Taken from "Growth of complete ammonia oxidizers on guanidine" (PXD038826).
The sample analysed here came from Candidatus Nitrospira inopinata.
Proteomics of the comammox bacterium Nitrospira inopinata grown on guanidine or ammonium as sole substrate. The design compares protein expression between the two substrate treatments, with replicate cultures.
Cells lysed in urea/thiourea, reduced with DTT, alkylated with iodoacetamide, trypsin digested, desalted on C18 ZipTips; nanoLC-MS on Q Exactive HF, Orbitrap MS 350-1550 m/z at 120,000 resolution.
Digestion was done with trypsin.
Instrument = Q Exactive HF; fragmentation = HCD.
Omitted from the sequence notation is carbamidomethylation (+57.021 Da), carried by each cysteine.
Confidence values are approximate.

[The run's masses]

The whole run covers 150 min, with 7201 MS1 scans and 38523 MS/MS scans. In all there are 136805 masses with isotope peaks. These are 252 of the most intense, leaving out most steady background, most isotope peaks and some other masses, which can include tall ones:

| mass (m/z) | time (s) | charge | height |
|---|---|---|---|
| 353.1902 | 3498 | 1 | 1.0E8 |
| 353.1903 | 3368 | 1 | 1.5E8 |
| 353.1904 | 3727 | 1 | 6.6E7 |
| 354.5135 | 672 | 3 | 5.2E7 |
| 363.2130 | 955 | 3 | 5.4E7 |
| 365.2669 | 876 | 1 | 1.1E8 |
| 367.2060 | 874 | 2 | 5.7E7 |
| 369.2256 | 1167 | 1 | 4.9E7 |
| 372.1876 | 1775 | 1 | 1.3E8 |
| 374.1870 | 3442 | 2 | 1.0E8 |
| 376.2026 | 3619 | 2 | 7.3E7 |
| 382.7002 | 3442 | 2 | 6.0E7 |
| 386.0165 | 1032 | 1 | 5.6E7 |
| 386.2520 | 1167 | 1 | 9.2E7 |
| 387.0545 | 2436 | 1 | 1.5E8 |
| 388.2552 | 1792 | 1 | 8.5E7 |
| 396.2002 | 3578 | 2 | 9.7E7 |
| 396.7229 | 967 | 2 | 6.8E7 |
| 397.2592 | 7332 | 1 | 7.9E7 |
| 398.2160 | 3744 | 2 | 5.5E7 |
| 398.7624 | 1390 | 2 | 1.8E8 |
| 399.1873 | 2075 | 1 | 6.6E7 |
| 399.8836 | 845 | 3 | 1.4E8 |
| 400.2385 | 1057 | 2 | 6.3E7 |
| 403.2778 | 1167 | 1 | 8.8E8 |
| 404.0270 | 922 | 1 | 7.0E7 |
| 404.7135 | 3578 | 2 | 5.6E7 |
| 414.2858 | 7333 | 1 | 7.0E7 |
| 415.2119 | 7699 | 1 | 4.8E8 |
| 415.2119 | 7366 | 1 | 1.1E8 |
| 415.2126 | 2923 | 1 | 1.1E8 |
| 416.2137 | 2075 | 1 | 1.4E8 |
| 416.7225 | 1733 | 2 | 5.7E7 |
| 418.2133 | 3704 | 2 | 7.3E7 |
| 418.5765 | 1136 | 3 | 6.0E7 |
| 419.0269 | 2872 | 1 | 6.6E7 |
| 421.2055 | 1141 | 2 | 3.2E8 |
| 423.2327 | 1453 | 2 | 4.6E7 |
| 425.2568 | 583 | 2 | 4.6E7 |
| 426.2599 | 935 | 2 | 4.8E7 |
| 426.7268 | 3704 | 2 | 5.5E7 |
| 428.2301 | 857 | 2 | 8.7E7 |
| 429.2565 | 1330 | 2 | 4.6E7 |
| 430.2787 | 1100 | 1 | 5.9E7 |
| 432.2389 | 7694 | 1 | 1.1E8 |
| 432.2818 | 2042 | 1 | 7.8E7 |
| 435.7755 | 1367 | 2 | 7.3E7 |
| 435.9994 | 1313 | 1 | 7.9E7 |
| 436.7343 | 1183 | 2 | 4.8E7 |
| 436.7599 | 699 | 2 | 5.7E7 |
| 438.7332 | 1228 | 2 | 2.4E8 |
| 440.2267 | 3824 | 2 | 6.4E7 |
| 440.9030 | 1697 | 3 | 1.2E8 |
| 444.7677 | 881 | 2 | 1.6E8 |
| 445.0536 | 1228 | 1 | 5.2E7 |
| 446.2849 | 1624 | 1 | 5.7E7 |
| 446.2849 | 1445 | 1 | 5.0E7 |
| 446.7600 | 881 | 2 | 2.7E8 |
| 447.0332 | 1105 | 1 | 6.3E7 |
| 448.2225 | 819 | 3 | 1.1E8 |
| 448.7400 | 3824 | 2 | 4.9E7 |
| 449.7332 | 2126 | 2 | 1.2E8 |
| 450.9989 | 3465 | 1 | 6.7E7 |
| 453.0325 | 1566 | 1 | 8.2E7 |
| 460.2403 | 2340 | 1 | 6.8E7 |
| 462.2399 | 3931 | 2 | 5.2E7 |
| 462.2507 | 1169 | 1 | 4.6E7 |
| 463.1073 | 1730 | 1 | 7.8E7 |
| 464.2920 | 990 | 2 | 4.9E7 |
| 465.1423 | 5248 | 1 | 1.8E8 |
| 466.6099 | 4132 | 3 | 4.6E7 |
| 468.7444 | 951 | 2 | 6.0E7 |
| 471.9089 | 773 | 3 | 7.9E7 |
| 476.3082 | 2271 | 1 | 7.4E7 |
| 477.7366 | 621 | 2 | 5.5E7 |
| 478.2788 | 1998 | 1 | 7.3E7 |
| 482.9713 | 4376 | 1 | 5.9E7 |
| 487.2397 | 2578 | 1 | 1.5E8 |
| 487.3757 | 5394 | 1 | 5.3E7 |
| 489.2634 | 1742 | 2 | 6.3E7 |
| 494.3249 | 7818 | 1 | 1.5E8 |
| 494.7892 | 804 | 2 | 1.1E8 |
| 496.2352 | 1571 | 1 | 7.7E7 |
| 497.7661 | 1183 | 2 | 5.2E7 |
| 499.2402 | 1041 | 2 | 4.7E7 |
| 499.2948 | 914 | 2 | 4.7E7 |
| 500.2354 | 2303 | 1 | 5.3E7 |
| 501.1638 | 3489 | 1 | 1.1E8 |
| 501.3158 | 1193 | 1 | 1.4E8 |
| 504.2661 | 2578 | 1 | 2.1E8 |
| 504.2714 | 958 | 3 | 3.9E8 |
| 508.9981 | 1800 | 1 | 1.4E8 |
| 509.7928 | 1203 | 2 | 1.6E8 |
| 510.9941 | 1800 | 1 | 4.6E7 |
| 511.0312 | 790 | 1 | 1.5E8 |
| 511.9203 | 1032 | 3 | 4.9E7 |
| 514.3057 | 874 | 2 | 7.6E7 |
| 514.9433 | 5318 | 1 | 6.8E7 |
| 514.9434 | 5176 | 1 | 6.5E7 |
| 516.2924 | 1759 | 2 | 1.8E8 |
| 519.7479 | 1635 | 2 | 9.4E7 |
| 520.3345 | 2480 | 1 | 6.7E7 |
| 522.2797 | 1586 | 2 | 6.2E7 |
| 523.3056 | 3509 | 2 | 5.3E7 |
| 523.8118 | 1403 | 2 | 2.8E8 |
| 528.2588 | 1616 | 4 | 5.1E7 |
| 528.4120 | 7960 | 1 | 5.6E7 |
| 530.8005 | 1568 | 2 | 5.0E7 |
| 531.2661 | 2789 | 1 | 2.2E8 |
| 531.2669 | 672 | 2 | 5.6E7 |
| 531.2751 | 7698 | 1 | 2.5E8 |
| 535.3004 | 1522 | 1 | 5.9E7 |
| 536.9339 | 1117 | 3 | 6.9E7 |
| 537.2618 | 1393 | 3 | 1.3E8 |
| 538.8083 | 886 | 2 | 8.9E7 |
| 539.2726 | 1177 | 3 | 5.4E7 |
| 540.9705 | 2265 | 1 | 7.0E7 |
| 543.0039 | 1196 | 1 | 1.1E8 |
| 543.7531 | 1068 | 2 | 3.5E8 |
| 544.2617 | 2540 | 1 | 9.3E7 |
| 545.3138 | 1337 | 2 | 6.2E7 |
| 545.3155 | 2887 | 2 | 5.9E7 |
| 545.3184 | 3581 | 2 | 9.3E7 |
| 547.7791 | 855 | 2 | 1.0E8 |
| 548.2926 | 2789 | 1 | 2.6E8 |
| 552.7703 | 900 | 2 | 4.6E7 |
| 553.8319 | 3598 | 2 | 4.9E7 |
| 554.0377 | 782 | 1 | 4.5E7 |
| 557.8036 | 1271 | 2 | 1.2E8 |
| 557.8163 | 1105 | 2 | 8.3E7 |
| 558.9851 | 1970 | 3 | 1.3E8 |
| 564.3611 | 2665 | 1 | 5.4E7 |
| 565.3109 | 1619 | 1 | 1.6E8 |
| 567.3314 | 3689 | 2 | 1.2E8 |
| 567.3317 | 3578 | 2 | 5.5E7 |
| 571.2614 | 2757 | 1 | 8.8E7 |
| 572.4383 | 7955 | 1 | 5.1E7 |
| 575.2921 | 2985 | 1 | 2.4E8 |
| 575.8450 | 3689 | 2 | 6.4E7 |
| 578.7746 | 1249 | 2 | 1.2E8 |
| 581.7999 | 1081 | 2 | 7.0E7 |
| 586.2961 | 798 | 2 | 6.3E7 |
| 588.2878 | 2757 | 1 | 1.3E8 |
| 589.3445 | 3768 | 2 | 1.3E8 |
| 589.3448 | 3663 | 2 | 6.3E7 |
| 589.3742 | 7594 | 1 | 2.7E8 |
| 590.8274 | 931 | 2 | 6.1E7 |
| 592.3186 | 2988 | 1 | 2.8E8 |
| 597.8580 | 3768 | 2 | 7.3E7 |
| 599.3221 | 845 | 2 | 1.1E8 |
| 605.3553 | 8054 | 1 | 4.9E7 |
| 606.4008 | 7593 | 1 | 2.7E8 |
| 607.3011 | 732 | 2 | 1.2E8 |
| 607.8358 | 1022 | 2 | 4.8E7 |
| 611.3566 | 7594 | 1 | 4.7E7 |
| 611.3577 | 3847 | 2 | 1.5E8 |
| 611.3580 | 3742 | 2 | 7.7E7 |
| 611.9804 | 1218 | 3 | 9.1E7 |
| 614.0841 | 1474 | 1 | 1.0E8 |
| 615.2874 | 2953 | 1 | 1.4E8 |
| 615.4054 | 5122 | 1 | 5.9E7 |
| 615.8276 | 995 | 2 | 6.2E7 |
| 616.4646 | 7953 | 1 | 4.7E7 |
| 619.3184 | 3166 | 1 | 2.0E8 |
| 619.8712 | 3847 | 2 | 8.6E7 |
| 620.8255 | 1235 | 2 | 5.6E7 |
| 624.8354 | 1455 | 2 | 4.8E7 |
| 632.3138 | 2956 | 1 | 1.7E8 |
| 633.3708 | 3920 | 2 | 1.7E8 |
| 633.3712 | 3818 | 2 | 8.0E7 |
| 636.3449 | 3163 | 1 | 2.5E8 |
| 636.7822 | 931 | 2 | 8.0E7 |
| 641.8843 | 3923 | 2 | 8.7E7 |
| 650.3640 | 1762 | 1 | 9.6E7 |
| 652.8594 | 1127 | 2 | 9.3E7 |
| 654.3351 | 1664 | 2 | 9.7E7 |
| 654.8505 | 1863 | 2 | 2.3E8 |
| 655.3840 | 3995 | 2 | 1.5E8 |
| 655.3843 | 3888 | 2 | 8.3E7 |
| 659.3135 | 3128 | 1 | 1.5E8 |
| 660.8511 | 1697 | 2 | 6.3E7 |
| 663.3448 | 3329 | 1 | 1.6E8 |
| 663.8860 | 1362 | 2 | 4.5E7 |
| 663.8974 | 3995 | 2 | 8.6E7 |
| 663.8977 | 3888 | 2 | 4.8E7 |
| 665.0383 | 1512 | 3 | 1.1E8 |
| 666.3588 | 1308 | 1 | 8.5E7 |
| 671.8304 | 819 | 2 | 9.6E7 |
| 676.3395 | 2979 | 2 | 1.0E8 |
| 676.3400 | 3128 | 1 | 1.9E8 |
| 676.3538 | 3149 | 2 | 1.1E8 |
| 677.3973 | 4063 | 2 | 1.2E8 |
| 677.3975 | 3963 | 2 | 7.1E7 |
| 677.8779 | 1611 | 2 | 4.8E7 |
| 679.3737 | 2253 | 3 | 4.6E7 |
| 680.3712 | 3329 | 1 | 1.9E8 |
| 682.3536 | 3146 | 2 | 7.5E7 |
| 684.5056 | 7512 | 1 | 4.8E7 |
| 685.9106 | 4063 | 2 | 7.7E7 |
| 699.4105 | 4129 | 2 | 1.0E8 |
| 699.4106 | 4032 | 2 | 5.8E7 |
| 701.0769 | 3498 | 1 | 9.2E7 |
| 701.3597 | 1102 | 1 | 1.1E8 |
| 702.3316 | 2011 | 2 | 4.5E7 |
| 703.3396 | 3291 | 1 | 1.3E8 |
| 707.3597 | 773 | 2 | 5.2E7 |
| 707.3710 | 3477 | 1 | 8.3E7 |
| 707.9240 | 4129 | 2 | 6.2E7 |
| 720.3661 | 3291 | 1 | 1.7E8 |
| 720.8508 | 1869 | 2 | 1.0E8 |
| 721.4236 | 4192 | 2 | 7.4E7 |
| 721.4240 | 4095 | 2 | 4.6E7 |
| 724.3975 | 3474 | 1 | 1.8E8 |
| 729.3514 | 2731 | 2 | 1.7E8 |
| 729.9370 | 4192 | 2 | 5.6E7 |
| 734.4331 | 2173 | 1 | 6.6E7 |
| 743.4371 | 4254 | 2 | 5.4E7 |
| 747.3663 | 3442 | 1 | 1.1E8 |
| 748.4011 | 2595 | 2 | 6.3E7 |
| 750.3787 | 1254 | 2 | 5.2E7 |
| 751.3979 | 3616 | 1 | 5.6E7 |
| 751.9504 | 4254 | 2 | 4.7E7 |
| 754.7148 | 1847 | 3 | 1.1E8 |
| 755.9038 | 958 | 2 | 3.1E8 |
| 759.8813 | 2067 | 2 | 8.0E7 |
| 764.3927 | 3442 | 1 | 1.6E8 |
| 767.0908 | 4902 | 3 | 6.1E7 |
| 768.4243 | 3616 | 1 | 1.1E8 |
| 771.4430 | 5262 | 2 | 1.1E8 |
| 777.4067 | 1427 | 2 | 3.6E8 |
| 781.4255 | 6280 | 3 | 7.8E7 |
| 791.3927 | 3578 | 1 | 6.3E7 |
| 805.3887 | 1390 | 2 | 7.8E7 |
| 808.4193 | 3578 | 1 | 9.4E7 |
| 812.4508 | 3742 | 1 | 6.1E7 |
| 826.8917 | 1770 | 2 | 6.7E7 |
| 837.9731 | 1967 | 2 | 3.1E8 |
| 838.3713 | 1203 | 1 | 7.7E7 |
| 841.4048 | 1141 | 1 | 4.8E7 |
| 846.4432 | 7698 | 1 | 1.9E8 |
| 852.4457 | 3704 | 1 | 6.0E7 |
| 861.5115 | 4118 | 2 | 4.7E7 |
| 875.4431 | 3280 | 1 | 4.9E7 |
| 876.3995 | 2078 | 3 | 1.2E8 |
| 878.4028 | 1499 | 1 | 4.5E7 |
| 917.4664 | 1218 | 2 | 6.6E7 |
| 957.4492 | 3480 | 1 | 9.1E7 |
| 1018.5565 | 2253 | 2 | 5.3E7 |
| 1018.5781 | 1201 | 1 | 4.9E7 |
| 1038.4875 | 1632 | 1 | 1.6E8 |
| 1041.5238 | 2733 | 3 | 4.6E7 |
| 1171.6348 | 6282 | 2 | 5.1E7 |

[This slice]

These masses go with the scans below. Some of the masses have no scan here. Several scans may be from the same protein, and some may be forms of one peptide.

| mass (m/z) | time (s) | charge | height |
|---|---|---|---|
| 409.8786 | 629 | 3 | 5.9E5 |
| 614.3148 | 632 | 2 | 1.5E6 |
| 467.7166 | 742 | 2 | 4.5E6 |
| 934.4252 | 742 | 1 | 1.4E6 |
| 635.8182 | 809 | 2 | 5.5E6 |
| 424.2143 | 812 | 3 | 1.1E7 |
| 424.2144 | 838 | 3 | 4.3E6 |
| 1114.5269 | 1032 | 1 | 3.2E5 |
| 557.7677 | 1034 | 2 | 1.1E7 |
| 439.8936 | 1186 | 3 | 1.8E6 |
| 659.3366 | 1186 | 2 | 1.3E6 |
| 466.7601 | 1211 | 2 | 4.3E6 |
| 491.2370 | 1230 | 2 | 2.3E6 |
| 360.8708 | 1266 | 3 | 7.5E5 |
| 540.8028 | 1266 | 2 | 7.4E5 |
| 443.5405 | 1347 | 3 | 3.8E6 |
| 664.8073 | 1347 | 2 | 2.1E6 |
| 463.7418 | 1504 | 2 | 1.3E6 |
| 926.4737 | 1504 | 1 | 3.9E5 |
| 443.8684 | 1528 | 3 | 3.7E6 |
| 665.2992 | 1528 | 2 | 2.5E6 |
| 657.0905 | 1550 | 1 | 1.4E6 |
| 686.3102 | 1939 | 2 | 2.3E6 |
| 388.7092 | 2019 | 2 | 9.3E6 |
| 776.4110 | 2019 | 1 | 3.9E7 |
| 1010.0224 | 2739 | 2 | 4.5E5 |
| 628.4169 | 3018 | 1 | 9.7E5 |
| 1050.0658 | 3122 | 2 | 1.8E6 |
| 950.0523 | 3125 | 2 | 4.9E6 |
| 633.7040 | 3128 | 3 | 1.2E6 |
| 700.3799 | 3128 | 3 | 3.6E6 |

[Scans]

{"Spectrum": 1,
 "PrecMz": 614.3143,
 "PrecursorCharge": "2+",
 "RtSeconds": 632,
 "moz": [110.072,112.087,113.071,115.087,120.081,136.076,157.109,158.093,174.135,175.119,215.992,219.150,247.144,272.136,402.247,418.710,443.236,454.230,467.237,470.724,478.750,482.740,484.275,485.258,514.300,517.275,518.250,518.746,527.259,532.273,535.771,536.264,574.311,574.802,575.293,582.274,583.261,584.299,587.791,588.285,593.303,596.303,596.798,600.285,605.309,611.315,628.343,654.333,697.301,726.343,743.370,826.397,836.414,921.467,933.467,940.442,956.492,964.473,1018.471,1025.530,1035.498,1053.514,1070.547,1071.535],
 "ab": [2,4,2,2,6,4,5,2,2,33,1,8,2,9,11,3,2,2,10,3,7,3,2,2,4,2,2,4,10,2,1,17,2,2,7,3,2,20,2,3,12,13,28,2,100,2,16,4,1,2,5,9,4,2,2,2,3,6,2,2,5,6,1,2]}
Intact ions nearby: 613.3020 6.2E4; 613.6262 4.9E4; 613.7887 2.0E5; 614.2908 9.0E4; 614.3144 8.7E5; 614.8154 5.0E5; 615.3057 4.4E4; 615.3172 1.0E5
Labelled peaks: y1 +R (175.119); y4 +PLE (514.300); y5 +N (628.343); y6 +D (743.370); y8 +GR (956.492); y8 2+ (478.750); y9 2+ +D (536.264); b2 +RD (272.136); b4 +GR (485.258); b5 +D (600.285); b9 (1053.514); b9 2+ (527.259); y1-H2O (157.109); y1-NH3 (158.093); y5-NH3 (611.315); y6-NH3 (726.343); b5-H2O (582.274); b5-NH3 (583.261); b6-NH3 (697.301); b9-H2O (1035.498); b9-H2O 2+ (518.250); b9-NH3 2+ (518.746); precursor-H2O 2+ (605.309); NPLE internal (454.230); imm R-NH3 (112.087)
Suggested sequence: RDGRDNPLER (confidence 99%)
Protein: Peptidyl-prolyl cis-trans isomerase (ppiB, A0A0S4KTT3, Candidatus Nitrospira)

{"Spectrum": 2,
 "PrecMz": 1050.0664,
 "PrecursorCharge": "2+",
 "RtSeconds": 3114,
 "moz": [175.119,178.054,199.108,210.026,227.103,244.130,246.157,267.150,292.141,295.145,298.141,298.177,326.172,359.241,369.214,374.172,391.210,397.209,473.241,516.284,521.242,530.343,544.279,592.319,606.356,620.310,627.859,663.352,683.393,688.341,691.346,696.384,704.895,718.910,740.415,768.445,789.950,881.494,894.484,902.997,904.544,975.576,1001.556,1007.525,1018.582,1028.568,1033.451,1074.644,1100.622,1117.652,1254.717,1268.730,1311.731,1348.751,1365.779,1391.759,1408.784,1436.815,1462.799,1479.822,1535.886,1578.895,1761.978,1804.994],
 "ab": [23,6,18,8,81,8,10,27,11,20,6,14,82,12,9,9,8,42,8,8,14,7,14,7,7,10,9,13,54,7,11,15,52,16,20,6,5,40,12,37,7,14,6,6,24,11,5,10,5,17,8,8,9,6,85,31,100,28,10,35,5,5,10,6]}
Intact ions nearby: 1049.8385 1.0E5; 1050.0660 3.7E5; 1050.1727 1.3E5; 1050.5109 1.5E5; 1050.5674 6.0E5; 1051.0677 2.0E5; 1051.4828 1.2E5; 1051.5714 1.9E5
Labelled peaks: y1 +R (175.119); y2 +A (246.157); y3 +L (359.241); y4 +K(carb) (530.343); y7 +NFL (904.544); y8 +N (1018.582); y9 +V (1117.652); y10 +H (1254.717); y10 2+ (627.859); y11 +G (1311.731); y12 +P (1408.784); y12 2+ (704.895); y13 +A (1479.822); y13 2+ (740.415); y14 +V (1578.895); y14 2+ (789.950); y16 +PE (1804.994); y16 2+ (902.997); b2 +FF (295.145); b4 +PE (521.242); b5 +V (620.310); b6 +A (691.346); y8-NH3 (1001.556); y9-NH3 (1100.622); y12-NH3 (1391.759); y12-NH3 2+ (696.384); y13-NH3 (1462.799); y16-NH3 2+ (894.484); a2 (267.150); a5 (592.319); a6 (663.352); PE-CO internal (199.108); PE internal (227.103); PGH internal (292.141); PEV internal (326.172); FPE internal (374.172); PGHV internal (391.210); PEVA internal (397.209); FPEV internal (473.241)
Suggested sequence: FFPEVAPGHVNNFLK(carb)LAR (confidence 85%)
Protein: Peptidyl-prolyl cis-trans isomerase (ppiB, A0A0S4KTT3, Candidatus Nitrospira)

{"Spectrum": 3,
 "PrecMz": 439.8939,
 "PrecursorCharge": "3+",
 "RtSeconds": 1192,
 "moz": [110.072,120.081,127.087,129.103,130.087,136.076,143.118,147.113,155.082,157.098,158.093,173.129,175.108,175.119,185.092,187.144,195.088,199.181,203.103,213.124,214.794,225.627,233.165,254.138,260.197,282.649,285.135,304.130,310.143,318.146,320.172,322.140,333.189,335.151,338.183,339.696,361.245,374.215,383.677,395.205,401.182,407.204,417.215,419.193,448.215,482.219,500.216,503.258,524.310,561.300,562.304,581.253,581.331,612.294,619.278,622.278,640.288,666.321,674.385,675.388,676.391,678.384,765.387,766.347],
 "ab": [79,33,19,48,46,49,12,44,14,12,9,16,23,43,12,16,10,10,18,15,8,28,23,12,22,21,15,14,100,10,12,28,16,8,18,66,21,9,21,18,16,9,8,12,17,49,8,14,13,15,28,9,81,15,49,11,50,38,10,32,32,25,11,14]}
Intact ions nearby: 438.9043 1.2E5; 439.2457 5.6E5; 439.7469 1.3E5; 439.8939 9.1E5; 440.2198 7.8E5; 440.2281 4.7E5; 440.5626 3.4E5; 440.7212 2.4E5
Labelled peaks: y1 +K (147.113); y2 +I (260.197); y3 +T (361.245); y4 +Y (524.310); y5 +G (581.331); y6 +P (678.384); y6 2+ (339.696); b3 +SLH (338.183); b4 +G (395.205); b7 +MGG (640.288); y1-H2O (129.103); y1-NH3 (130.087); b3-H2O (320.172); b7-H2O (622.278); a2 (173.129); a7 (612.294); GYT-H2O internal (304.130); PGY internal (318.146); GYT internal (322.140); PGYT internal (419.193); imm H (110.072); imm Y (136.076)
Suggested sequence: SLHGMGGPGYTIK (confidence 99%)
Protein: Peptidyl-prolyl cis-trans isomerase (ppiB, A0A0S4KTT3, Candidatus Nitrospira)

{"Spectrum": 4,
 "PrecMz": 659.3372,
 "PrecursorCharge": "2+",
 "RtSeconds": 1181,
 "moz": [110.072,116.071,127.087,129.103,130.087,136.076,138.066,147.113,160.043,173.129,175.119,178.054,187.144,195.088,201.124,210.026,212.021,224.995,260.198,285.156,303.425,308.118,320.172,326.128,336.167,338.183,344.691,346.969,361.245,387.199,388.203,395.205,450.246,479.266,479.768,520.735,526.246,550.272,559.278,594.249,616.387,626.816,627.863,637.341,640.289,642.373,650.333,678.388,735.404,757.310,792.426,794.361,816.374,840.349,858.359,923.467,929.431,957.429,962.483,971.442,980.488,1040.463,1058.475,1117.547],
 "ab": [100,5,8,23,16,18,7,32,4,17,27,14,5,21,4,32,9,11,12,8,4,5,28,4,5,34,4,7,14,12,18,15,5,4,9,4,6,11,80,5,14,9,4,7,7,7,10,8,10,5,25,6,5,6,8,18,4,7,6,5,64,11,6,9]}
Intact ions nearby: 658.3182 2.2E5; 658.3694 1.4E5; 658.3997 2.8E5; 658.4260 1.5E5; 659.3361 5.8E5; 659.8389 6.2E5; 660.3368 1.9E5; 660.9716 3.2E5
Same neutral mass as scan 3, at another charge and at about the same time. Shared peaks include scan 3's b3, b4, b7, y1, y2, y3 and y6.
Labelled peaks: y1 +K (147.113); y2 +I (260.198); y3 +T (361.245); y6 +PGY (678.388); y7 +G (735.404); y8 +G (792.426); y9 +M (923.467); y10 +G (980.488); y11 +H (1117.547); y11 2+ (559.278); b2 +SL (201.124); b3 +H (338.183); b4 +G (395.205); b5 +M (526.246); b7 +GG (640.289); b9 +PG (794.361); b10 +Y (957.429); b11 +T (1058.475); y1-H2O (129.103); y1-NH3 (130.087); y8-NH3 2+ (388.203); y10-H2O (962.483); y11-H2O 2+ (550.272); b3-H2O (320.172); b11-H2O (1040.463); b11-H2O 2+ (520.735); a2 (173.129); a10 (929.431); precursor-H2O 2+ (650.333); HG internal (195.088); HGM internal (326.128); imm H (110.072); imm Y (136.076)
Suggested sequence: SLHGMGGPGYTIK (confidence 99%)
Protein: Peptidyl-prolyl cis-trans isomerase (ppiB, A0A0S4KTT3, Candidatus Nitrospira)

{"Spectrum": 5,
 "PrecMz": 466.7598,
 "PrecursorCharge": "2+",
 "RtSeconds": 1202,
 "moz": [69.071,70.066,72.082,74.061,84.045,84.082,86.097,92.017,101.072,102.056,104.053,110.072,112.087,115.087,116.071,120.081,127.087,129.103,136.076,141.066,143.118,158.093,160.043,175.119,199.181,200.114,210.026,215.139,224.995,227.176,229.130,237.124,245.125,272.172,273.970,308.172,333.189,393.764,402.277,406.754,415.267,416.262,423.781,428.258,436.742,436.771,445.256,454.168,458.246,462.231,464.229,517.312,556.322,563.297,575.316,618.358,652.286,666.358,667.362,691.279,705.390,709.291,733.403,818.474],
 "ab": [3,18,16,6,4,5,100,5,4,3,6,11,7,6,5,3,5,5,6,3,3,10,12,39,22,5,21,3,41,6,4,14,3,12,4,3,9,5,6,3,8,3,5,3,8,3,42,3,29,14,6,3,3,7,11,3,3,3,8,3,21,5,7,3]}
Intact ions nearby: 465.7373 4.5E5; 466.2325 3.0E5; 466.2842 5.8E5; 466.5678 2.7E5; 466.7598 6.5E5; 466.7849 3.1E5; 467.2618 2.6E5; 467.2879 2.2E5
Labelled peaks: y1 +R (175.119); y4 +SMA (464.229); y5 +V (563.297); y7 +GI (733.403); b1 +(carb)-R (200.114); b5 (556.322); y1-NH3 (158.093); y2-NH3 (229.130); precursor-NH3 2+ (458.246); imm V (72.082); imm L/I (86.097); imm M (104.053); imm R-NH3 (112.087)
Suggested sequence: (carb)-RGIVSMAR (confidence 85%)
Protein: Peptidyl-prolyl cis-trans isomerase (ppiB, A0A0S4KTT3, Candidatus Nitrospira)

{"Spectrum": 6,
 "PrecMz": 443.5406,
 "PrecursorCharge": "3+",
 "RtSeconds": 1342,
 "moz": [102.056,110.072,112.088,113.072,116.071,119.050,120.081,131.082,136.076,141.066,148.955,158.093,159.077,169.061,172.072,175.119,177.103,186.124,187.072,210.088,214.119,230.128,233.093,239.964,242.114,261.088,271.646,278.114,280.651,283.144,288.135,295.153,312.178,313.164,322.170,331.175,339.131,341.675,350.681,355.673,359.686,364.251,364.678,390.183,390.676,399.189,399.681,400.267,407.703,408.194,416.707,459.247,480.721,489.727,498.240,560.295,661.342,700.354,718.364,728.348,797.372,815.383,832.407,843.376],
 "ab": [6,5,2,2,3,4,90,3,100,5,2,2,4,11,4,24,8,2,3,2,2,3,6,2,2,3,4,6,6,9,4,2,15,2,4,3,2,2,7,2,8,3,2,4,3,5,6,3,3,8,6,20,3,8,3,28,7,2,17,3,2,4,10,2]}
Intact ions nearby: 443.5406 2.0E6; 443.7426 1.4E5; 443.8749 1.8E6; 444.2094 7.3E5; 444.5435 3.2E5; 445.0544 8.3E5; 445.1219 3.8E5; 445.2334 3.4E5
Labelled peaks: y1 +R (175.119); y2 +H (312.178); y3 +F (459.247); y3 2+ (230.128); y4 +T (560.295); y4 2+ (280.651); y5 +T (661.342); y5 2+ (331.175); y6 +G (718.364); y6 2+ (359.686); y7 +N (832.407); y7 2+ (416.707); y8 2+ +Y (498.240); b2 +EG (187.072); y1-NH3 (158.093); y2-NH3 (295.153); y4-H2O 2+ (271.646); y5-H2O 2+ (322.170); y6-H2O (700.354); y6-H2O 2+ (350.681); y7-NH3 (815.383); y7-H2O 2+ (407.703); y7-NH3 2+ (408.194); y8-NH3 2+ (489.727); b2-H2O (169.061); a1 (102.056); a2 (159.077); NG internal (172.072); YN internal (278.114); imm H (110.072); imm R-NH3 (112.088); imm F (120.081); imm Y (136.076)
Suggested sequence: EGFYNGTTFHR (confidence 99%)
Protein: Peptidyl-prolyl cis-trans isomerase (ppiB, A0A0S4KTT3, Candidatus Nitrospira)

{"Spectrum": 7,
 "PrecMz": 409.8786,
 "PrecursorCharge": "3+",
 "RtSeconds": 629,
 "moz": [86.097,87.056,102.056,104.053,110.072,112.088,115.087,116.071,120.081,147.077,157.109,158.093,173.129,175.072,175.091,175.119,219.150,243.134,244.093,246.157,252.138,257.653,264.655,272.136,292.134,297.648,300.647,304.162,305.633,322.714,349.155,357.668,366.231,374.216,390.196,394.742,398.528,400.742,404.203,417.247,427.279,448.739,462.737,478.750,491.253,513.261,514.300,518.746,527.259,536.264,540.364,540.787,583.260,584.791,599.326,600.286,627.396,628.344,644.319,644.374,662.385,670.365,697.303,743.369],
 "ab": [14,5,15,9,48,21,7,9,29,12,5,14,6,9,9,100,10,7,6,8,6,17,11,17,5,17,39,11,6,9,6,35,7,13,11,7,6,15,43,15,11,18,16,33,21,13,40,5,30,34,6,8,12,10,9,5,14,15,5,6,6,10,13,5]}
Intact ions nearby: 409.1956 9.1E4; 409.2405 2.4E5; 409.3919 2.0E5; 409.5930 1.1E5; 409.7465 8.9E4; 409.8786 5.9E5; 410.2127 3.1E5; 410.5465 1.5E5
The same neutral mass as scan 1, at another charge and at about the same time. Recurring here: scan 1's b5, b9 2+, y1, y4, y5, y6, y8 2+ and y9 2+.
Labelled peaks: y1 +R (175.119); y2 +E (304.162); y3 +L (417.247); y4 +P (514.300); y4 2+ (257.653); y5 +N (628.344); y6 +D (743.369); y8 2+ +GR (478.750); y9 2+ +D (536.264); b2 +RD (272.136); b4 2+ +GR (243.134); b5 +D (600.286); b5 2+ (300.647); b6 2+ +N (357.668); b8 2+ +PL (462.737); b9 2+ +E (527.259); y1-H2O (157.109); y1-NH3 (158.093); b5-NH3 (583.260); b5-NH3 2+ (292.134); b6-NH3 (697.303); b6-NH3 2+ (349.155); b9-NH3 2+ (518.746); precursor-NH3 3+ (404.203); imm L/I (86.097); imm N (87.056); imm E (102.056); imm R-NH3 (112.088)
Suggested sequence: RDGRDNPLER (confidence 99%)
Protein: Peptidyl-prolyl cis-trans isomerase (ppiB, A0A0S4KTT3, Candidatus Nitrospira)

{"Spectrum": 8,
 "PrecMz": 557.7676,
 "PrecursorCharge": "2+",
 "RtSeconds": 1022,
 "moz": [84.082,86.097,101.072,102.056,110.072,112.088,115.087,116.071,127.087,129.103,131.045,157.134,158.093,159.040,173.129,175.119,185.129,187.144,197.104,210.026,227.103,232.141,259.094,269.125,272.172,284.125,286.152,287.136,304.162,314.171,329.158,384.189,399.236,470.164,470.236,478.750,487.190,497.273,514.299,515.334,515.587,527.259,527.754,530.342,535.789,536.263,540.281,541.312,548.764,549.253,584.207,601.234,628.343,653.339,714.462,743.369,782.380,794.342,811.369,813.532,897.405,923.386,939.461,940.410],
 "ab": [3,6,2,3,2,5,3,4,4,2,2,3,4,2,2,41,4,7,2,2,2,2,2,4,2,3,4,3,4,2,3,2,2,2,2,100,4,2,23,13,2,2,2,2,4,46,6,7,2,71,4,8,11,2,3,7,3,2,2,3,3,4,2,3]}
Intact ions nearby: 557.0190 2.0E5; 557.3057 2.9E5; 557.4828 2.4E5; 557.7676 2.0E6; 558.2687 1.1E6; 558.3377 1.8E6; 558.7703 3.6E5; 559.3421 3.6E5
Against scan 7, this peptide measures about 113.09 Da lighter. Shared peaks include scan 7's y1, y2, y4, y5, y6 and y8 2+. Moved by the same mass: that scan's b2 to 159.040 (b1 here), b5 to 487.190 (b4 here).
Labelled peaks: y1 +R (175.119); y2 +E (304.162); y4 +PL (514.299); y5 +N (628.343); y6 +D (743.369); y8 2+ +GR (478.750); b1 +(carb)-D (159.040); b4 +GRD (487.190); b5 +N (601.234); b7 +PL (811.369); b8 +E (940.410); y1-NH3 (158.093); y2-H2O (286.152); y2-NH3 (287.136); y3-H2O (399.236); y4-NH3 (497.273); y8-NH3 (939.461); y8-NH3 2+ (470.236); b4-NH3 (470.164); b5-NH3 (584.207); b7-NH3 (794.342); b8-NH3 (923.386); a1 (131.045); precursor-H2O 2+ (548.764); precursor-NH3 2+ (549.253); GRD internal (329.158); imm L/I (86.097); imm E (102.056); imm R-NH3 (112.088)
Suggested sequence: (carb)-DGRDNPLER (confidence 85%)
Protein: Peptidyl-prolyl cis-trans isomerase (ppiB, A0A0S4KTT3, Candidatus Nitrospira)

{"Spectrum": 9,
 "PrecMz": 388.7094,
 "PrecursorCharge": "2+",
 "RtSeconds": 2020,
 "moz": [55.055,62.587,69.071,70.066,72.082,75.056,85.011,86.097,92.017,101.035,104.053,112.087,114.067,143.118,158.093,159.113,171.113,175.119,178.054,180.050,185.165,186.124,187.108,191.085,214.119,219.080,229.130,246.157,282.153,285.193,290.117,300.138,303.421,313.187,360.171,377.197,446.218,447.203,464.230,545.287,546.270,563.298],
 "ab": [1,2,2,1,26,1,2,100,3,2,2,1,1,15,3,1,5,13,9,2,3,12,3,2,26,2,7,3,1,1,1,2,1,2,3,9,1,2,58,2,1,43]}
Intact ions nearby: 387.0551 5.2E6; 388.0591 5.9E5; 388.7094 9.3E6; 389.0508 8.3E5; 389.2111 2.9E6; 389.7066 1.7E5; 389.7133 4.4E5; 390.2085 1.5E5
Compared with scan 5, the neutral mass is about 156.10 Da lighter. The peaks in common include scan 5's y1, y4 and y5.
Labelled peaks: y1 +R (175.119); y2 +A (246.157); y3 +M (377.197); y4 +S (464.230); y5 +V (563.298); y5 2+ (282.153); b1 +(carb)-G (101.035); b2 +I (214.119); b3 +V (313.187); y1-NH3 (158.093); y2-NH3 (229.130); y3-NH3 (360.171); y4-H2O (446.218); y4-NH3 (447.203); y5-H2O (545.287); y5-NH3 (546.270); a2 (186.124); a3 (285.193); VS-CO internal (159.113); VS internal (187.108); SM-CO internal (191.085); SM internal (219.080); SMA internal (290.117); imm V (72.082); imm L/I (86.097); imm M (104.053); imm R-NH3 (112.087)
Suggested sequence: (carb)-GIVSMAR (confidence 85%)
Protein: Peptidyl-prolyl cis-trans isomerase (ppiB, A0A0S4KTT3, Candidatus Nitrospira)

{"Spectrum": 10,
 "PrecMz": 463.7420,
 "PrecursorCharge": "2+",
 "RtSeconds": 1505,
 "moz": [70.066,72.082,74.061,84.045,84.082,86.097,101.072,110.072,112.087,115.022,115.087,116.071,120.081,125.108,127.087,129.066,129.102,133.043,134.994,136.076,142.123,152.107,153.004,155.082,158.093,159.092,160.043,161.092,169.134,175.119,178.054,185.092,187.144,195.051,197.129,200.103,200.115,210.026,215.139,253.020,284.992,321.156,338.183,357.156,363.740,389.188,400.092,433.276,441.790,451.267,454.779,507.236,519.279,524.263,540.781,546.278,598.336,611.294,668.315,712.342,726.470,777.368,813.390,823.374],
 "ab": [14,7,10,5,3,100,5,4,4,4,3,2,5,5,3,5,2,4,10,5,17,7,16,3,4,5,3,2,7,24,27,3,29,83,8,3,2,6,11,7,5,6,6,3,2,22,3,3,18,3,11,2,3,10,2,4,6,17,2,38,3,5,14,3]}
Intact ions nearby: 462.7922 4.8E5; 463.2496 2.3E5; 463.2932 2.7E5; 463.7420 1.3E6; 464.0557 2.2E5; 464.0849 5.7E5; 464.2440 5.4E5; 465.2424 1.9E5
Labelled peaks: y1 +R (175.119); y2 +Y (338.183); y3 +W (524.263); y4 +S (611.294); y5 +T (712.342); y6 +T (813.390); b2 +LT (215.139); y1-NH3 (158.093); y2-NH3 (321.156); y3-NH3 (507.236); b2-H2O (197.129); a2 (187.144); imm T (74.061); imm L/I (86.097); imm R-NH3 (112.087); imm Y (136.076); imm W (159.092)
Suggested sequence: LTTSWYR (confidence 99%)
Protein: NADH-quinone oxidoreductase subunit D (nuoD, A0A0S4KQ09, Candidatus Nitrospira)

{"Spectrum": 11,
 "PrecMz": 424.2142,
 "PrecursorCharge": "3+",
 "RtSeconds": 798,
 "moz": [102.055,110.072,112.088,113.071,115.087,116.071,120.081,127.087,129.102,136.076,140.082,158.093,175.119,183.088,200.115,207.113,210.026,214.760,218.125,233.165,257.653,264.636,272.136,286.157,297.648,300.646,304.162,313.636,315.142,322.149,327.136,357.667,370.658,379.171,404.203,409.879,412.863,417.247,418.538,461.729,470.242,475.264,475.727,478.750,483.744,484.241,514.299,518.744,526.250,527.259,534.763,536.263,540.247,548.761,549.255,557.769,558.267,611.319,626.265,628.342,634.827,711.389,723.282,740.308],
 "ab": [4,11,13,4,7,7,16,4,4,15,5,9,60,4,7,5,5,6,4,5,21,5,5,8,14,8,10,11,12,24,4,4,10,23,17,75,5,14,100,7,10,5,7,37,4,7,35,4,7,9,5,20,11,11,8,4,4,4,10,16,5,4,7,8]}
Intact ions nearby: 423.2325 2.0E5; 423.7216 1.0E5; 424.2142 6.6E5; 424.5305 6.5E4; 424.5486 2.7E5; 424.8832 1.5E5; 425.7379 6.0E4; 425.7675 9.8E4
Against scan 1, the neutral mass is about 43.01 Da heavier. Shared peaks include that scan's y1, y4, y5, y8 2+ and y9 2+. Shifted by that mass, divided by the ion's charge: scan 1's b2 to 315.142, b9 2+ to 548.761.
Labelled peaks: y1 +R (175.119); y2 +E (304.162); y3 +L (417.247); y4 +P (514.299); y4 2+ (257.653); y5 +N (628.342); y8 2+ +GRD (478.750); y9 2+ +D (536.263); b1 +(carb)-R (200.115); b2 +D (315.142); b4 2+ +GR (264.636); b5 2+ +D (322.149); b6 2+ +N (379.171); b8 2+ +PL (484.241); b9 2+ +E (548.761); y1-NH3 (158.093); y5-NH3 (611.319); y8-NH3 2+ (470.242); y9-H2O 2+ (527.259); b5-NH3 (626.265); b5-NH3 2+ (313.636); b6-NH3 (740.308); b6-NH3 2+ (370.658); b8-NH3 2+ (475.727); b9-NH3 2+ (540.247); precursor-NH3 3+ (418.538); RD internal (272.136); imm E (102.055); imm R-NH3 (112.088)
Suggested sequence: (carb)-RDGRDNPLER (confidence 90%)
Protein: Peptidyl-prolyl cis-trans isomerase (ppiB, A0A0S4KTT3, Candidatus Nitrospira)

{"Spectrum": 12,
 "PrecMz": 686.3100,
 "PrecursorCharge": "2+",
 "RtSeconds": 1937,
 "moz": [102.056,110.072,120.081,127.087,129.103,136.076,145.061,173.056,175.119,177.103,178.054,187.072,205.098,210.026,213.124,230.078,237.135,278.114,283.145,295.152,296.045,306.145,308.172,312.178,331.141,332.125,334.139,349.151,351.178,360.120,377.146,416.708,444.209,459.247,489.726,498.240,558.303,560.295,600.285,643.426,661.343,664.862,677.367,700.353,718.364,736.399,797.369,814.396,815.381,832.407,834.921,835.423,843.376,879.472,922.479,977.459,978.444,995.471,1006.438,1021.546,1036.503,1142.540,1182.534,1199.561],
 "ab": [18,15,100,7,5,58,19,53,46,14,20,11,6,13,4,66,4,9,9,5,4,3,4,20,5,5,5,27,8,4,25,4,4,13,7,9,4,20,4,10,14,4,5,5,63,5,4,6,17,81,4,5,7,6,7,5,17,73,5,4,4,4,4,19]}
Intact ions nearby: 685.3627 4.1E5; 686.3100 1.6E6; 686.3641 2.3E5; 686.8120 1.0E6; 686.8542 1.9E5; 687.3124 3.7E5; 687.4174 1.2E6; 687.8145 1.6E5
Against scan 6, the neutral mass is about 43.01 Da heavier. Shared peaks include that scan's y2, y3, y4, y5, y6, y7, y7 2+ and y8 2+. Moved by the same mass: that scan's b2 to 230.078.
Labelled peaks: y1 +R (175.119); y2 +H (312.178); y3 +F (459.247); y4 +T (560.295); y5 +T (661.343); y6 +G (718.364); y7 +N (832.407); y7 2+ (416.708); y8 +Y (995.471); y8 2+ (498.240); y9 +F (1142.540); y10 +G (1199.561); y10 2+ (600.285); b1 +(carb)-E (173.056); b2 +G (230.078); b3 +F (377.146); y2-NH3 (295.152); y6-H2O (700.353); y7-H2O (814.396); y7-NH3 (815.381); y8-H2O (977.459); y8-NH3 (978.444); y8-NH3 2+ (489.726); y10-NH3 (1182.534); a1 (145.061); a3 (349.151); GF-CO internal (177.103); GF internal (205.098); YN internal (278.114); imm E (102.056); imm H (110.072); imm F (120.081); imm Y (136.076)
Suggested sequence: (carb)-EGFYNGTTFHR (confidence 90%)
Protein: Peptidyl-prolyl cis-trans isomerase (ppiB, A0A0S4KTT3, Candidatus Nitrospira)

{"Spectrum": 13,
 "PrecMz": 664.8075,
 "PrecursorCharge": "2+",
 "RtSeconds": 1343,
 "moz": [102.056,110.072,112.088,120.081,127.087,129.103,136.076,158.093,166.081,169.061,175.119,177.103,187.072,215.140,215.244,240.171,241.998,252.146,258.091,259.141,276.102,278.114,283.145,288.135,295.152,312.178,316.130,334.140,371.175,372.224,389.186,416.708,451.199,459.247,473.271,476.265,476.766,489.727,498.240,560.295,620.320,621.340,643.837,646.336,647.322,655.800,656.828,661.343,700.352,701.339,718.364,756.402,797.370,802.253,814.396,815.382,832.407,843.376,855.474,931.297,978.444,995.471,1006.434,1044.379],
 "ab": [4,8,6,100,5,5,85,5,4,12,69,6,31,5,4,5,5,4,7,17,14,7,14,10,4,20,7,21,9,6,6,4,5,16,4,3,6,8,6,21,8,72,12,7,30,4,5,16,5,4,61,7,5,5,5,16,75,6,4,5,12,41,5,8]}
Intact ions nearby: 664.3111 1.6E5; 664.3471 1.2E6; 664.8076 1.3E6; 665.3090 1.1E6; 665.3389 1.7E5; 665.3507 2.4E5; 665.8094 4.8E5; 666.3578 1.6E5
Same neutral mass as scan 6, in a different charge state and at about the same time. Recurring here: that scan's y2, y3, y4, y5, y6, y7, y7 2+ and y8 2+.
Labelled peaks: y1 +R (175.119); y2 +H (312.178); y3 +F (459.247); y4 +T (560.295); y5 +T (661.343); y6 +G (718.364); y7 +N (832.407); y7 2+ (416.708); y8 +Y (995.471); y8 2+ (498.240); b2 +EG (187.072); b3 +F (334.140); y1-NH3 (158.093); y2-NH3 (295.152); y6-H2O (700.352); y6-NH3 (701.339); y7-H2O (814.396); y7-NH3 (815.382); y8-NH3 (978.444); y8-NH3 2+ (489.727); b2-H2O (169.061); b3-H2O (316.130); a1 (102.056); precursor-H2O 2+ (655.800); YN internal (278.114); imm H (110.072); imm R-NH3 (112.088); imm F (120.081); imm Y (136.076)
Suggested sequence: EGFYNGTTFHR (confidence 99%)
Protein: Peptidyl-prolyl cis-trans isomerase (ppiB, A0A0S4KTT3, Candidatus Nitrospira)

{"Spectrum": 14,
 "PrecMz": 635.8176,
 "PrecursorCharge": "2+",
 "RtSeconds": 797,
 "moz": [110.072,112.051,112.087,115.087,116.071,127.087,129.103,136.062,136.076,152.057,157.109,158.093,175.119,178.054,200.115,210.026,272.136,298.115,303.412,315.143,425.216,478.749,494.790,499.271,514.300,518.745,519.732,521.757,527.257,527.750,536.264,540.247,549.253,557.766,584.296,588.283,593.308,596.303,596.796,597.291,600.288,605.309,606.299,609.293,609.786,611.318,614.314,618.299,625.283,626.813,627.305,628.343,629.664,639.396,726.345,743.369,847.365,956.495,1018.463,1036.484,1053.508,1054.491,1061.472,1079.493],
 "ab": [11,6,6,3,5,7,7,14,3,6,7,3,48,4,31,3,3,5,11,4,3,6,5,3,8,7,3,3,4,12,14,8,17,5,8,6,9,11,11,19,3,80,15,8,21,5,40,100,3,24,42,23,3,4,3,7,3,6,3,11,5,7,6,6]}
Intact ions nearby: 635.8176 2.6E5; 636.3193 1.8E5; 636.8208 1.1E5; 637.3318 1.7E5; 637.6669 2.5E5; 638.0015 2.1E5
Same neutral mass as scan 11, in a different charge state and at about the same time. Shared peaks include scan 11's b1, b2, y1, y4, y5, y8 2+ and y9 2+.
Labelled peaks: y1 +R (175.119); y4 +PLE (514.300); y5 +N (628.343); y6 +D (743.369); y8 +GR (956.495); y8 2+ (478.749); y9 2+ +D (536.264); b1 +(carb)-R (200.115); b2 +D (315.143); y1-H2O (157.109); y1-NH3 (158.093); y5-NH3 (611.318); y6-NH3 (726.345); y9-H2O (1053.508); y9-NH3 (1054.491); y9-H2O 2+ (527.257); y9-NH3 2+ (527.750); b2-NH3 (298.115); b5-H2O (625.283); b9-NH3 (1079.493); b9-NH3 2+ (540.247); precursor-H2O 2+ (626.813); precursor-NH3 2+ (627.305); imm R-NH3 (112.087)
Suggested sequence: (carb)-RDGRDNPLER (confidence 90%)
Protein: Peptidyl-prolyl cis-trans isomerase (ppiB, A0A0S4KTT3, Candidatus Nitrospira)

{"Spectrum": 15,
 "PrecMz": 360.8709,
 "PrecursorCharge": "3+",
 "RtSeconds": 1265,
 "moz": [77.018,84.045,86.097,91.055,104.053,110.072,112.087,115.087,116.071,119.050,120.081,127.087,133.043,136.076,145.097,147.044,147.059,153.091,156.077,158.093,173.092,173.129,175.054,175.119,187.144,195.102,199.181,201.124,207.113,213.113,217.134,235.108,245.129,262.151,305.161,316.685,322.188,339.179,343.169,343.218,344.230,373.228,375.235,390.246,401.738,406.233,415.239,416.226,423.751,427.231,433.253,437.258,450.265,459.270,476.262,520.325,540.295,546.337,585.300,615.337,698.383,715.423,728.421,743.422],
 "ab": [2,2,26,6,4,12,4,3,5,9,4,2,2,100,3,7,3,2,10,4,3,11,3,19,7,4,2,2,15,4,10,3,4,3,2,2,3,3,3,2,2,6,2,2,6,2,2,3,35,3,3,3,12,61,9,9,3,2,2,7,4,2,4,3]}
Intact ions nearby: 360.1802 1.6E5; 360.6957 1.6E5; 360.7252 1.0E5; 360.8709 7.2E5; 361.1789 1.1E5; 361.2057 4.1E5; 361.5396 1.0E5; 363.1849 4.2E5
Labelled peaks: y1 +R (175.119); y2 +F (322.188); y4 +GP (476.262); y5 2+ +R (316.685); y6 2+ +L (373.228); y7 2+ +T (423.751); y8 2+ +A (459.270); b2 +YA (235.108); y1-NH3 (158.093); y2-NH3 (305.161); y5-NH3 (615.337); y6-NH3 (728.421); y7-NH3 2+ (415.239); y8-H2O 2+ (450.265); a2 (207.113); AT-CO internal (145.097); AT internal (173.092); PF-CO internal (217.134); PF internal (245.129); imm L/I (86.097); imm R-NH3 (112.087); imm F (120.081); imm Y (136.076)
Suggested sequence: YATLRGPFR (confidence 99%)
Protein: Arsenite methyltransferase (NITINOP_1518, A0A0S4KT54, Candidatus Nitrospira)

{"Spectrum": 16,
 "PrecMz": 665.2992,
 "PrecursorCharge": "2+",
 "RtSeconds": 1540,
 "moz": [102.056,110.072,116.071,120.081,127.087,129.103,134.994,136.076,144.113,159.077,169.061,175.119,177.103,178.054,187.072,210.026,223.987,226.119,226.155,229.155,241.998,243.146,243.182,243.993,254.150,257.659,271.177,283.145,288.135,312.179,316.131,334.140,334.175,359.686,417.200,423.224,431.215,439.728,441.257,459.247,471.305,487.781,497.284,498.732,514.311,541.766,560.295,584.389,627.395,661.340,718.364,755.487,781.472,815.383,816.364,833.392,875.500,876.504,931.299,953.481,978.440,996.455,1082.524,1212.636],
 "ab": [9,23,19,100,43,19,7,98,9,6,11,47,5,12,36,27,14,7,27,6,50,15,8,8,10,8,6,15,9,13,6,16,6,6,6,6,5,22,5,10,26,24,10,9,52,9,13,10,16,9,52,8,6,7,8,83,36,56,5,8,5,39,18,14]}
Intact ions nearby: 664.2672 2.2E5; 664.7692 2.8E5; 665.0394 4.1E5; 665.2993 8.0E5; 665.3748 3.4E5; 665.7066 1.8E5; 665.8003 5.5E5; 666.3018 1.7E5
Compared with scan 13, the neutral mass is about 0.98 Da heavier. Recurring here: that scan's b2, b3, y1, y2, y3, y4, y5 and y6. Shifted by that mass, divided by the ion's charge: that scan's y7 to 833.392, y7 2+ to 417.200, y8 to 996.455, y8 2+ to 498.732.
Labelled peaks: y1 +R (175.119); y2 +H (312.179); y3 +F (459.247); y4 +T (560.295); y5 +T (661.340); y6 +G (718.364); y6 2+ (359.686); y7 +N(deam) (833.392); y7 2+ (417.200); y8 +Y (996.455); y8 2+ (498.732); b2 +EG (187.072); b3 +F (334.140); y7-H2O (815.383); y7-NH3 (816.364); y8-H2O (978.440); b2-H2O (169.061); b3-H2O (316.131); a1 (102.056); a2 (159.077); imm H (110.072); imm F (120.081); imm Y (136.076)
Suggested sequence: EGFYN(deam)GTTFHR (confidence 99%)
Protein: Peptidyl-prolyl cis-trans isomerase (ppiB, A0A0S4KTT3, Candidatus Nitrospira)

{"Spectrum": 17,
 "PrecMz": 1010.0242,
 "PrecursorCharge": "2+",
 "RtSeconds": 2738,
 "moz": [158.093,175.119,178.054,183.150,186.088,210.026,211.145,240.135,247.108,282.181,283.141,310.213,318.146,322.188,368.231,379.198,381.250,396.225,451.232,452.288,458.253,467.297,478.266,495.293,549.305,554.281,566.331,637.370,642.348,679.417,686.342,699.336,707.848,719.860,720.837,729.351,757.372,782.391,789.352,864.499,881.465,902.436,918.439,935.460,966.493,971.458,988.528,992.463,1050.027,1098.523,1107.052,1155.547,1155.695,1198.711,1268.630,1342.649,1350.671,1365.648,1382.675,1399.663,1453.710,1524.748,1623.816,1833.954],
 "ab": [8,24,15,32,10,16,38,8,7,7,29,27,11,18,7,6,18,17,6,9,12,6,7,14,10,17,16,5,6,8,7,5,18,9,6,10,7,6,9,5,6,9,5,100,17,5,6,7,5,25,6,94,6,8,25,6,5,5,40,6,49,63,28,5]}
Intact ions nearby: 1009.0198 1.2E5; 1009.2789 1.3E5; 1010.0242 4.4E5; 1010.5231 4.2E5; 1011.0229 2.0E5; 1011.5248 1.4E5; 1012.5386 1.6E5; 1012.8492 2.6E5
Labelled peaks: y1 +R (175.119); y2 +F (322.188); y3 +E (451.232); y8 (935.460); y9 +Y (1098.523); y10 +G (1155.547); y11 +L (1268.630); y12 +N (1382.675); y13 +A (1453.710); y14 +A (1524.748); y15 +V (1623.816); y17 +PI (1833.954); b2 +NA (186.088); b3 +P (283.141); b4 +I (396.225); b5 +V (495.293); b6 +A (566.331); b7 +A (637.370); b9 +NL (864.499); y8-NH3 (918.439); y12-NH3 (1365.648); b4-NH3 (379.198); b5-NH3 (478.266); b6-NH3 (549.305); a2 (158.093); a4 (368.231); a5 (467.297); PI-CO internal (183.150); PI internal (211.145); API internal (282.181); PIV internal (310.213); GYP internal (318.146); APIV internal (381.250); PIVAA internal (452.288)
Suggested sequence: NAPIVAANLGYPSSNVEFR (confidence 99%)
Protein: Arsenite methyltransferase (NITINOP_1518, A0A0S4KT54, Candidatus Nitrospira)

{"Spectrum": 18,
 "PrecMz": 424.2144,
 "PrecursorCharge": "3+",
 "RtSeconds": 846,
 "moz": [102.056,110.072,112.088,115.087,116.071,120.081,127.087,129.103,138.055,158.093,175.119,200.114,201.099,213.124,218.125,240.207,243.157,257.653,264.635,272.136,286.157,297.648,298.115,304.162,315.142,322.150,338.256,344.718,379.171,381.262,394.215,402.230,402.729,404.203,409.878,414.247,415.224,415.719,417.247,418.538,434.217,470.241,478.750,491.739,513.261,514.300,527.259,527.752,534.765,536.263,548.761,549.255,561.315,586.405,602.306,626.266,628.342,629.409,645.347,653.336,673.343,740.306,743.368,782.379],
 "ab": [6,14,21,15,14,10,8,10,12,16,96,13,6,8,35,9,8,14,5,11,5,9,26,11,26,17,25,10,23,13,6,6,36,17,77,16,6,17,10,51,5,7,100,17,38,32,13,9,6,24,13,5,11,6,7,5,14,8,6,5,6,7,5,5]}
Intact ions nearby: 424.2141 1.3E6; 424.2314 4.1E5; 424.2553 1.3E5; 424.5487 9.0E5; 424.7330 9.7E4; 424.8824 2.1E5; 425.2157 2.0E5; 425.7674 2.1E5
The same precursor as scan 11. Shared peaks include that scan's y1, y2, y3, y4, y4 2+, y5, y8 2+ and y9 2+.
Labelled peaks: y1 +R (175.119); y2 +E (304.162); y3 +L (417.247); y4 +P (514.300); y4 2+ (257.653); y5 +N (628.342); y6 +D (743.368); y8 2+ +GR (478.750); y9 2+ +D (536.263); b1 +(carb)-R (200.114); b2 +D (315.142); b4 2+ +GR (264.635); b5 2+ +D (322.150); b6 2+ +N (379.171); b9 2+ +PLE (548.761); y1-NH3 (158.093); y8-NH3 2+ (470.241); y9-H2O 2+ (527.259); y9-NH3 2+ (527.752); b2-NH3 (298.115); b5-NH3 (626.266); b6-NH3 (740.306); precursor-NH3 3+ (418.538); RD internal (272.136); imm E (102.056); imm R-NH3 (112.088)
Suggested sequence: (carb)-RDGRDNPLER (confidence 90%)
Protein: Peptidyl-prolyl cis-trans isomerase (ppiB, A0A0S4KTT3, Candidatus Nitrospira)

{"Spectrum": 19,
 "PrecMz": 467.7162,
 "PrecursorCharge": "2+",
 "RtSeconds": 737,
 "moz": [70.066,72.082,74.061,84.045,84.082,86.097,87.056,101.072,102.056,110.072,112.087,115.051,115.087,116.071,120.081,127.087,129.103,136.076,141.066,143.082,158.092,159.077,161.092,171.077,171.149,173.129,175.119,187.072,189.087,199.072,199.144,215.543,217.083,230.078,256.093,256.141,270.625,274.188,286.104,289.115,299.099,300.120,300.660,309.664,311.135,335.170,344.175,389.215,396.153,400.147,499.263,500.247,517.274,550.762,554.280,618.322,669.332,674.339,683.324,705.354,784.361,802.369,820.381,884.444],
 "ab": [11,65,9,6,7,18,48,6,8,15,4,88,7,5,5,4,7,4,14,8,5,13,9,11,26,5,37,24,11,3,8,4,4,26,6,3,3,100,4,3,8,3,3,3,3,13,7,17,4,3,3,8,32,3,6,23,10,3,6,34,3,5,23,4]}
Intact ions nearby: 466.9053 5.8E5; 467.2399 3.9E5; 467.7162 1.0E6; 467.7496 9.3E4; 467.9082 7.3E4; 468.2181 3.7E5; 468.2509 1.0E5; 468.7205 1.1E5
Labelled peaks: y1 +R (175.119); y2 +V (274.188); y3 +D (389.215); y4 +Q (517.274); y5 +T (618.322); y5 2+ (309.664); y6 +S (705.354); y7 +D (820.381); b1 +(carb)-A (115.051); b2 +D (230.078); y1-NH3 (158.092); y4-H2O (499.263); y4-NH3 (500.247); y5-H2O 2+ (300.660); y6-H2O 2+ (344.175); y7-H2O (802.369); b3-H2O (299.099); b4-H2O (400.147); a1 (87.056); a3 (289.115); ST-CO internal (161.092); ST-H2O internal (171.077); ST internal (189.087); imm V (72.082); imm T (74.061); imm Q-NH3 (84.045); imm Q (101.072); imm R-NH3 (112.087)
Suggested sequence: (carb)-ADSTQDVR (confidence 90%)
Protein: Peptidyl-prolyl cis-trans isomerase (ppiB, A0A0S4KTT3, Candidatus Nitrospira)

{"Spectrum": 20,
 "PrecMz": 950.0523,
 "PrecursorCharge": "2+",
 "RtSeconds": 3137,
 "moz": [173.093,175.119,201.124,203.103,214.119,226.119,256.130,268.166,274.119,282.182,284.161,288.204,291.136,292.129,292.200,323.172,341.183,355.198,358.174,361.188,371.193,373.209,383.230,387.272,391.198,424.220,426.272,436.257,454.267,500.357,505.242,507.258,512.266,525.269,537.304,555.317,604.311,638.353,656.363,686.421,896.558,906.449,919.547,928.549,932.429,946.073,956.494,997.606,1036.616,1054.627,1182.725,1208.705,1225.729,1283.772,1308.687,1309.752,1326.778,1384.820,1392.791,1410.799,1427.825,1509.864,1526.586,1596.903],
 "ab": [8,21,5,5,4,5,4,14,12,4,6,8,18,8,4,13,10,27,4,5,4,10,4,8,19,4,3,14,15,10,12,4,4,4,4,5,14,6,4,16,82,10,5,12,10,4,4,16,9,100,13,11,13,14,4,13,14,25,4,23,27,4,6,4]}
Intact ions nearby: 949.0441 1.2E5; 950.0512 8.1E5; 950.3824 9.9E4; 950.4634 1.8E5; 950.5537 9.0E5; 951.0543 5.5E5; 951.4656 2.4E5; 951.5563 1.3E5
Labelled peaks: y1 +R (175.119); y2 +L (288.204); y3 +V (387.272); y4 +I (500.357); y6 +GE (686.421); y8 +PI (896.558); y9 +T (997.606); y10 +G (1054.627); y11 +K(carb) (1225.729); y12 +T (1326.778); y13 +T (1427.825); b2 +AT (173.093); b4 +IS (373.209); y10-H2O (1036.616); y11-NH3 (1208.705); y12-NH3 (1309.752); y13-NH3 (1410.799); y14-NH3 (1509.864); y15-NH3 (1596.903); b3-H2O (268.166); b4-H2O (355.198); b5-H2O (454.267); b6-H2O (555.317); b7-H2O (656.363); IS internal (201.124); TT internal (203.103); GTP internal (256.130)
Suggested sequence: ATISVTTK(carb)GTPIGEIVLR (confidence 90%)
Protein: Peptidyl-prolyl cis-trans isomerase (ppiB, A0A0S4KTT3, Candidatus Nitrospira)

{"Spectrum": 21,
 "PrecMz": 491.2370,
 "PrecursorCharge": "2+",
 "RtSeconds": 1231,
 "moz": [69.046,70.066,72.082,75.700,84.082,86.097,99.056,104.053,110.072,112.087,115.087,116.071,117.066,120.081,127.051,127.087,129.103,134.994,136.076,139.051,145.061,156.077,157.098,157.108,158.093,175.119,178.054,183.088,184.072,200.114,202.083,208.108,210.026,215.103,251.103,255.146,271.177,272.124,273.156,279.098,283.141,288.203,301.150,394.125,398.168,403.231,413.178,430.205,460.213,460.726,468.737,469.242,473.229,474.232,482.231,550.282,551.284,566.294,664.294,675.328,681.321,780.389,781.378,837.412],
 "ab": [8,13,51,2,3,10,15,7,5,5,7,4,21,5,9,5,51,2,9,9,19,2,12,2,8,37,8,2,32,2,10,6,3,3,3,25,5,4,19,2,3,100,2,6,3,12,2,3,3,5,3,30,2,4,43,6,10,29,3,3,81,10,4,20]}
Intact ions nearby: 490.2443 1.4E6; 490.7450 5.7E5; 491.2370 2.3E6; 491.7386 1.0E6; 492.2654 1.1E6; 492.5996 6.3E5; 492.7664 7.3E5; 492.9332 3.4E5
Labelled peaks: y1 +R (175.119); y2 +L (288.203); y3 +D (403.231); y4 +Y (566.294); y5 +D (681.321); y6 +V (780.389); y7 +G (837.412); b2 +GS (145.061); b3 +G (202.083); b4 +V (301.150); y1-H2O (157.108); y1-NH3 (158.093); y2-NH3 (271.177); y5-NH3 (664.294); b2-H2O (127.051); b3-H2O (184.072); b4-H2O (283.141); b5-H2O (398.168); a2 (117.066); a4 (273.156); precursor-H2O 2+ (482.231); GV-CO internal (129.103); GV internal (157.098); VD internal (215.103); DY-CO internal (251.103); GVD internal (272.124); DY internal (279.098); DYD internal (394.125); imm V (72.082); imm L/I (86.097); imm R-NH3 (112.087); imm Y (136.076)
Suggested sequence: GSGVDYDLR (confidence 99%)
Protein: NADH-quinone oxidoreductase subunit D (nuoD, A0A0S4KQ09, Candidatus Nitrospira)

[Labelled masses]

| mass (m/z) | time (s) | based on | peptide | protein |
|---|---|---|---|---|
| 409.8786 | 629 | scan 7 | RDGRDNPLER | ppiB |
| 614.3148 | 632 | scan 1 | RDGRDNPLER | ppiB |
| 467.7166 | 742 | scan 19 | (carb)-ADSTQDVR | ppiB |
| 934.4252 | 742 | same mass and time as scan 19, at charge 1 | (carb)-ADSTQDVR | ppiB |
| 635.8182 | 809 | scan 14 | (carb)-RDGRDNPLER | ppiB |
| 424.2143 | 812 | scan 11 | (carb)-RDGRDNPLER | ppiB |
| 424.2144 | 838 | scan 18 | (carb)-RDGRDNPLER | ppiB |
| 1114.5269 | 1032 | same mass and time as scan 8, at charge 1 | (carb)-DGRDNPLER | ppiB |
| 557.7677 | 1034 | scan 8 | (carb)-DGRDNPLER | ppiB |
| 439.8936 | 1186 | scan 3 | SLHGMGGPGYTIK | ppiB |
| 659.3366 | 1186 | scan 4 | SLHGMGGPGYTIK | ppiB |
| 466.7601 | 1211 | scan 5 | (carb)-RGIVSMAR | ppiB |
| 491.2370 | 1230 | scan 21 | GSGVDYDLR | nuoD |
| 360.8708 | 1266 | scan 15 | YATLRGPFR | Arsenite methyltransferase (A0A0S4KT54) |
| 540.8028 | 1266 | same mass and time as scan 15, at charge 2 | YATLRGPFR | Arsenite methyltransferase (A0A0S4KT54) |
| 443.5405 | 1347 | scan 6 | EGFYNGTTFHR | ppiB |
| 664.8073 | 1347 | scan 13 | EGFYNGTTFHR | ppiB |
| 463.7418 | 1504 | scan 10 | LTTSWYR | nuoD |
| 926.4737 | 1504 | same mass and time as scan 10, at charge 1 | LTTSWYR | nuoD |
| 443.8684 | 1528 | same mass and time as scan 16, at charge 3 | EGFYN(deam)GTTFHR | ppiB |
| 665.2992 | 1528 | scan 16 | EGFYN(deam)GTTFHR | ppiB |
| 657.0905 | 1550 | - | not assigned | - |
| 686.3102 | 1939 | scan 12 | (carb)-EGFYNGTTFHR | ppiB |
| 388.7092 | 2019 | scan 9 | (carb)-GIVSMAR | ppiB |
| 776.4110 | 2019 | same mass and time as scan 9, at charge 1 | (carb)-GIVSMAR | ppiB |
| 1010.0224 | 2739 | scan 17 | NAPIVAANLGYPSSNVEFR | Arsenite methyltransferase (A0A0S4KT54) |
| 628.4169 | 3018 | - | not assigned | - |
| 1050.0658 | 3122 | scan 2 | FFPEVAPGHVNNFLK(carb)LAR | ppiB |
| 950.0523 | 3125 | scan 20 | ATISVTTK(carb)GTPIGEIVLR | ppiB |
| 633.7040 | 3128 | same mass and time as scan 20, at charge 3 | ATISVTTK(carb)GTPIGEIVLR | ppiB |
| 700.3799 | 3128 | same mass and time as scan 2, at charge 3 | FFPEVAPGHVNNFLK(carb)LAR | ppiB |

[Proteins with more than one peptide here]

- Scans 1, 2, 3, 4, 5, 6, 7, 8, 9, 11, 12, 13, 14, 16, 18, 19 and 20: 9 peptides of Peptidyl-prolyl cis-trans isomerase (ppiB, A0A0S4KTT3, Candidatus Nitrospira). These scans cover residues 2-56, 76-88, 98-105 and 151-160 of its 170 residues.
- Scans 10 and 21: 2 peptides of NADH-quinone oxidoreductase subunit D (nuoD, A0A0S4KQ09, Candidatus Nitrospira). These scans cover residues 173-179 and 246-254 of its 414 residues.
- Scans 15 and 17: 2 peptides of Arsenite methyltransferase (NITINOP_1518, A0A0S4KT54, Candidatus Nitrospira). These scans cover residues 105-123 and 253-261 of its 395 residues.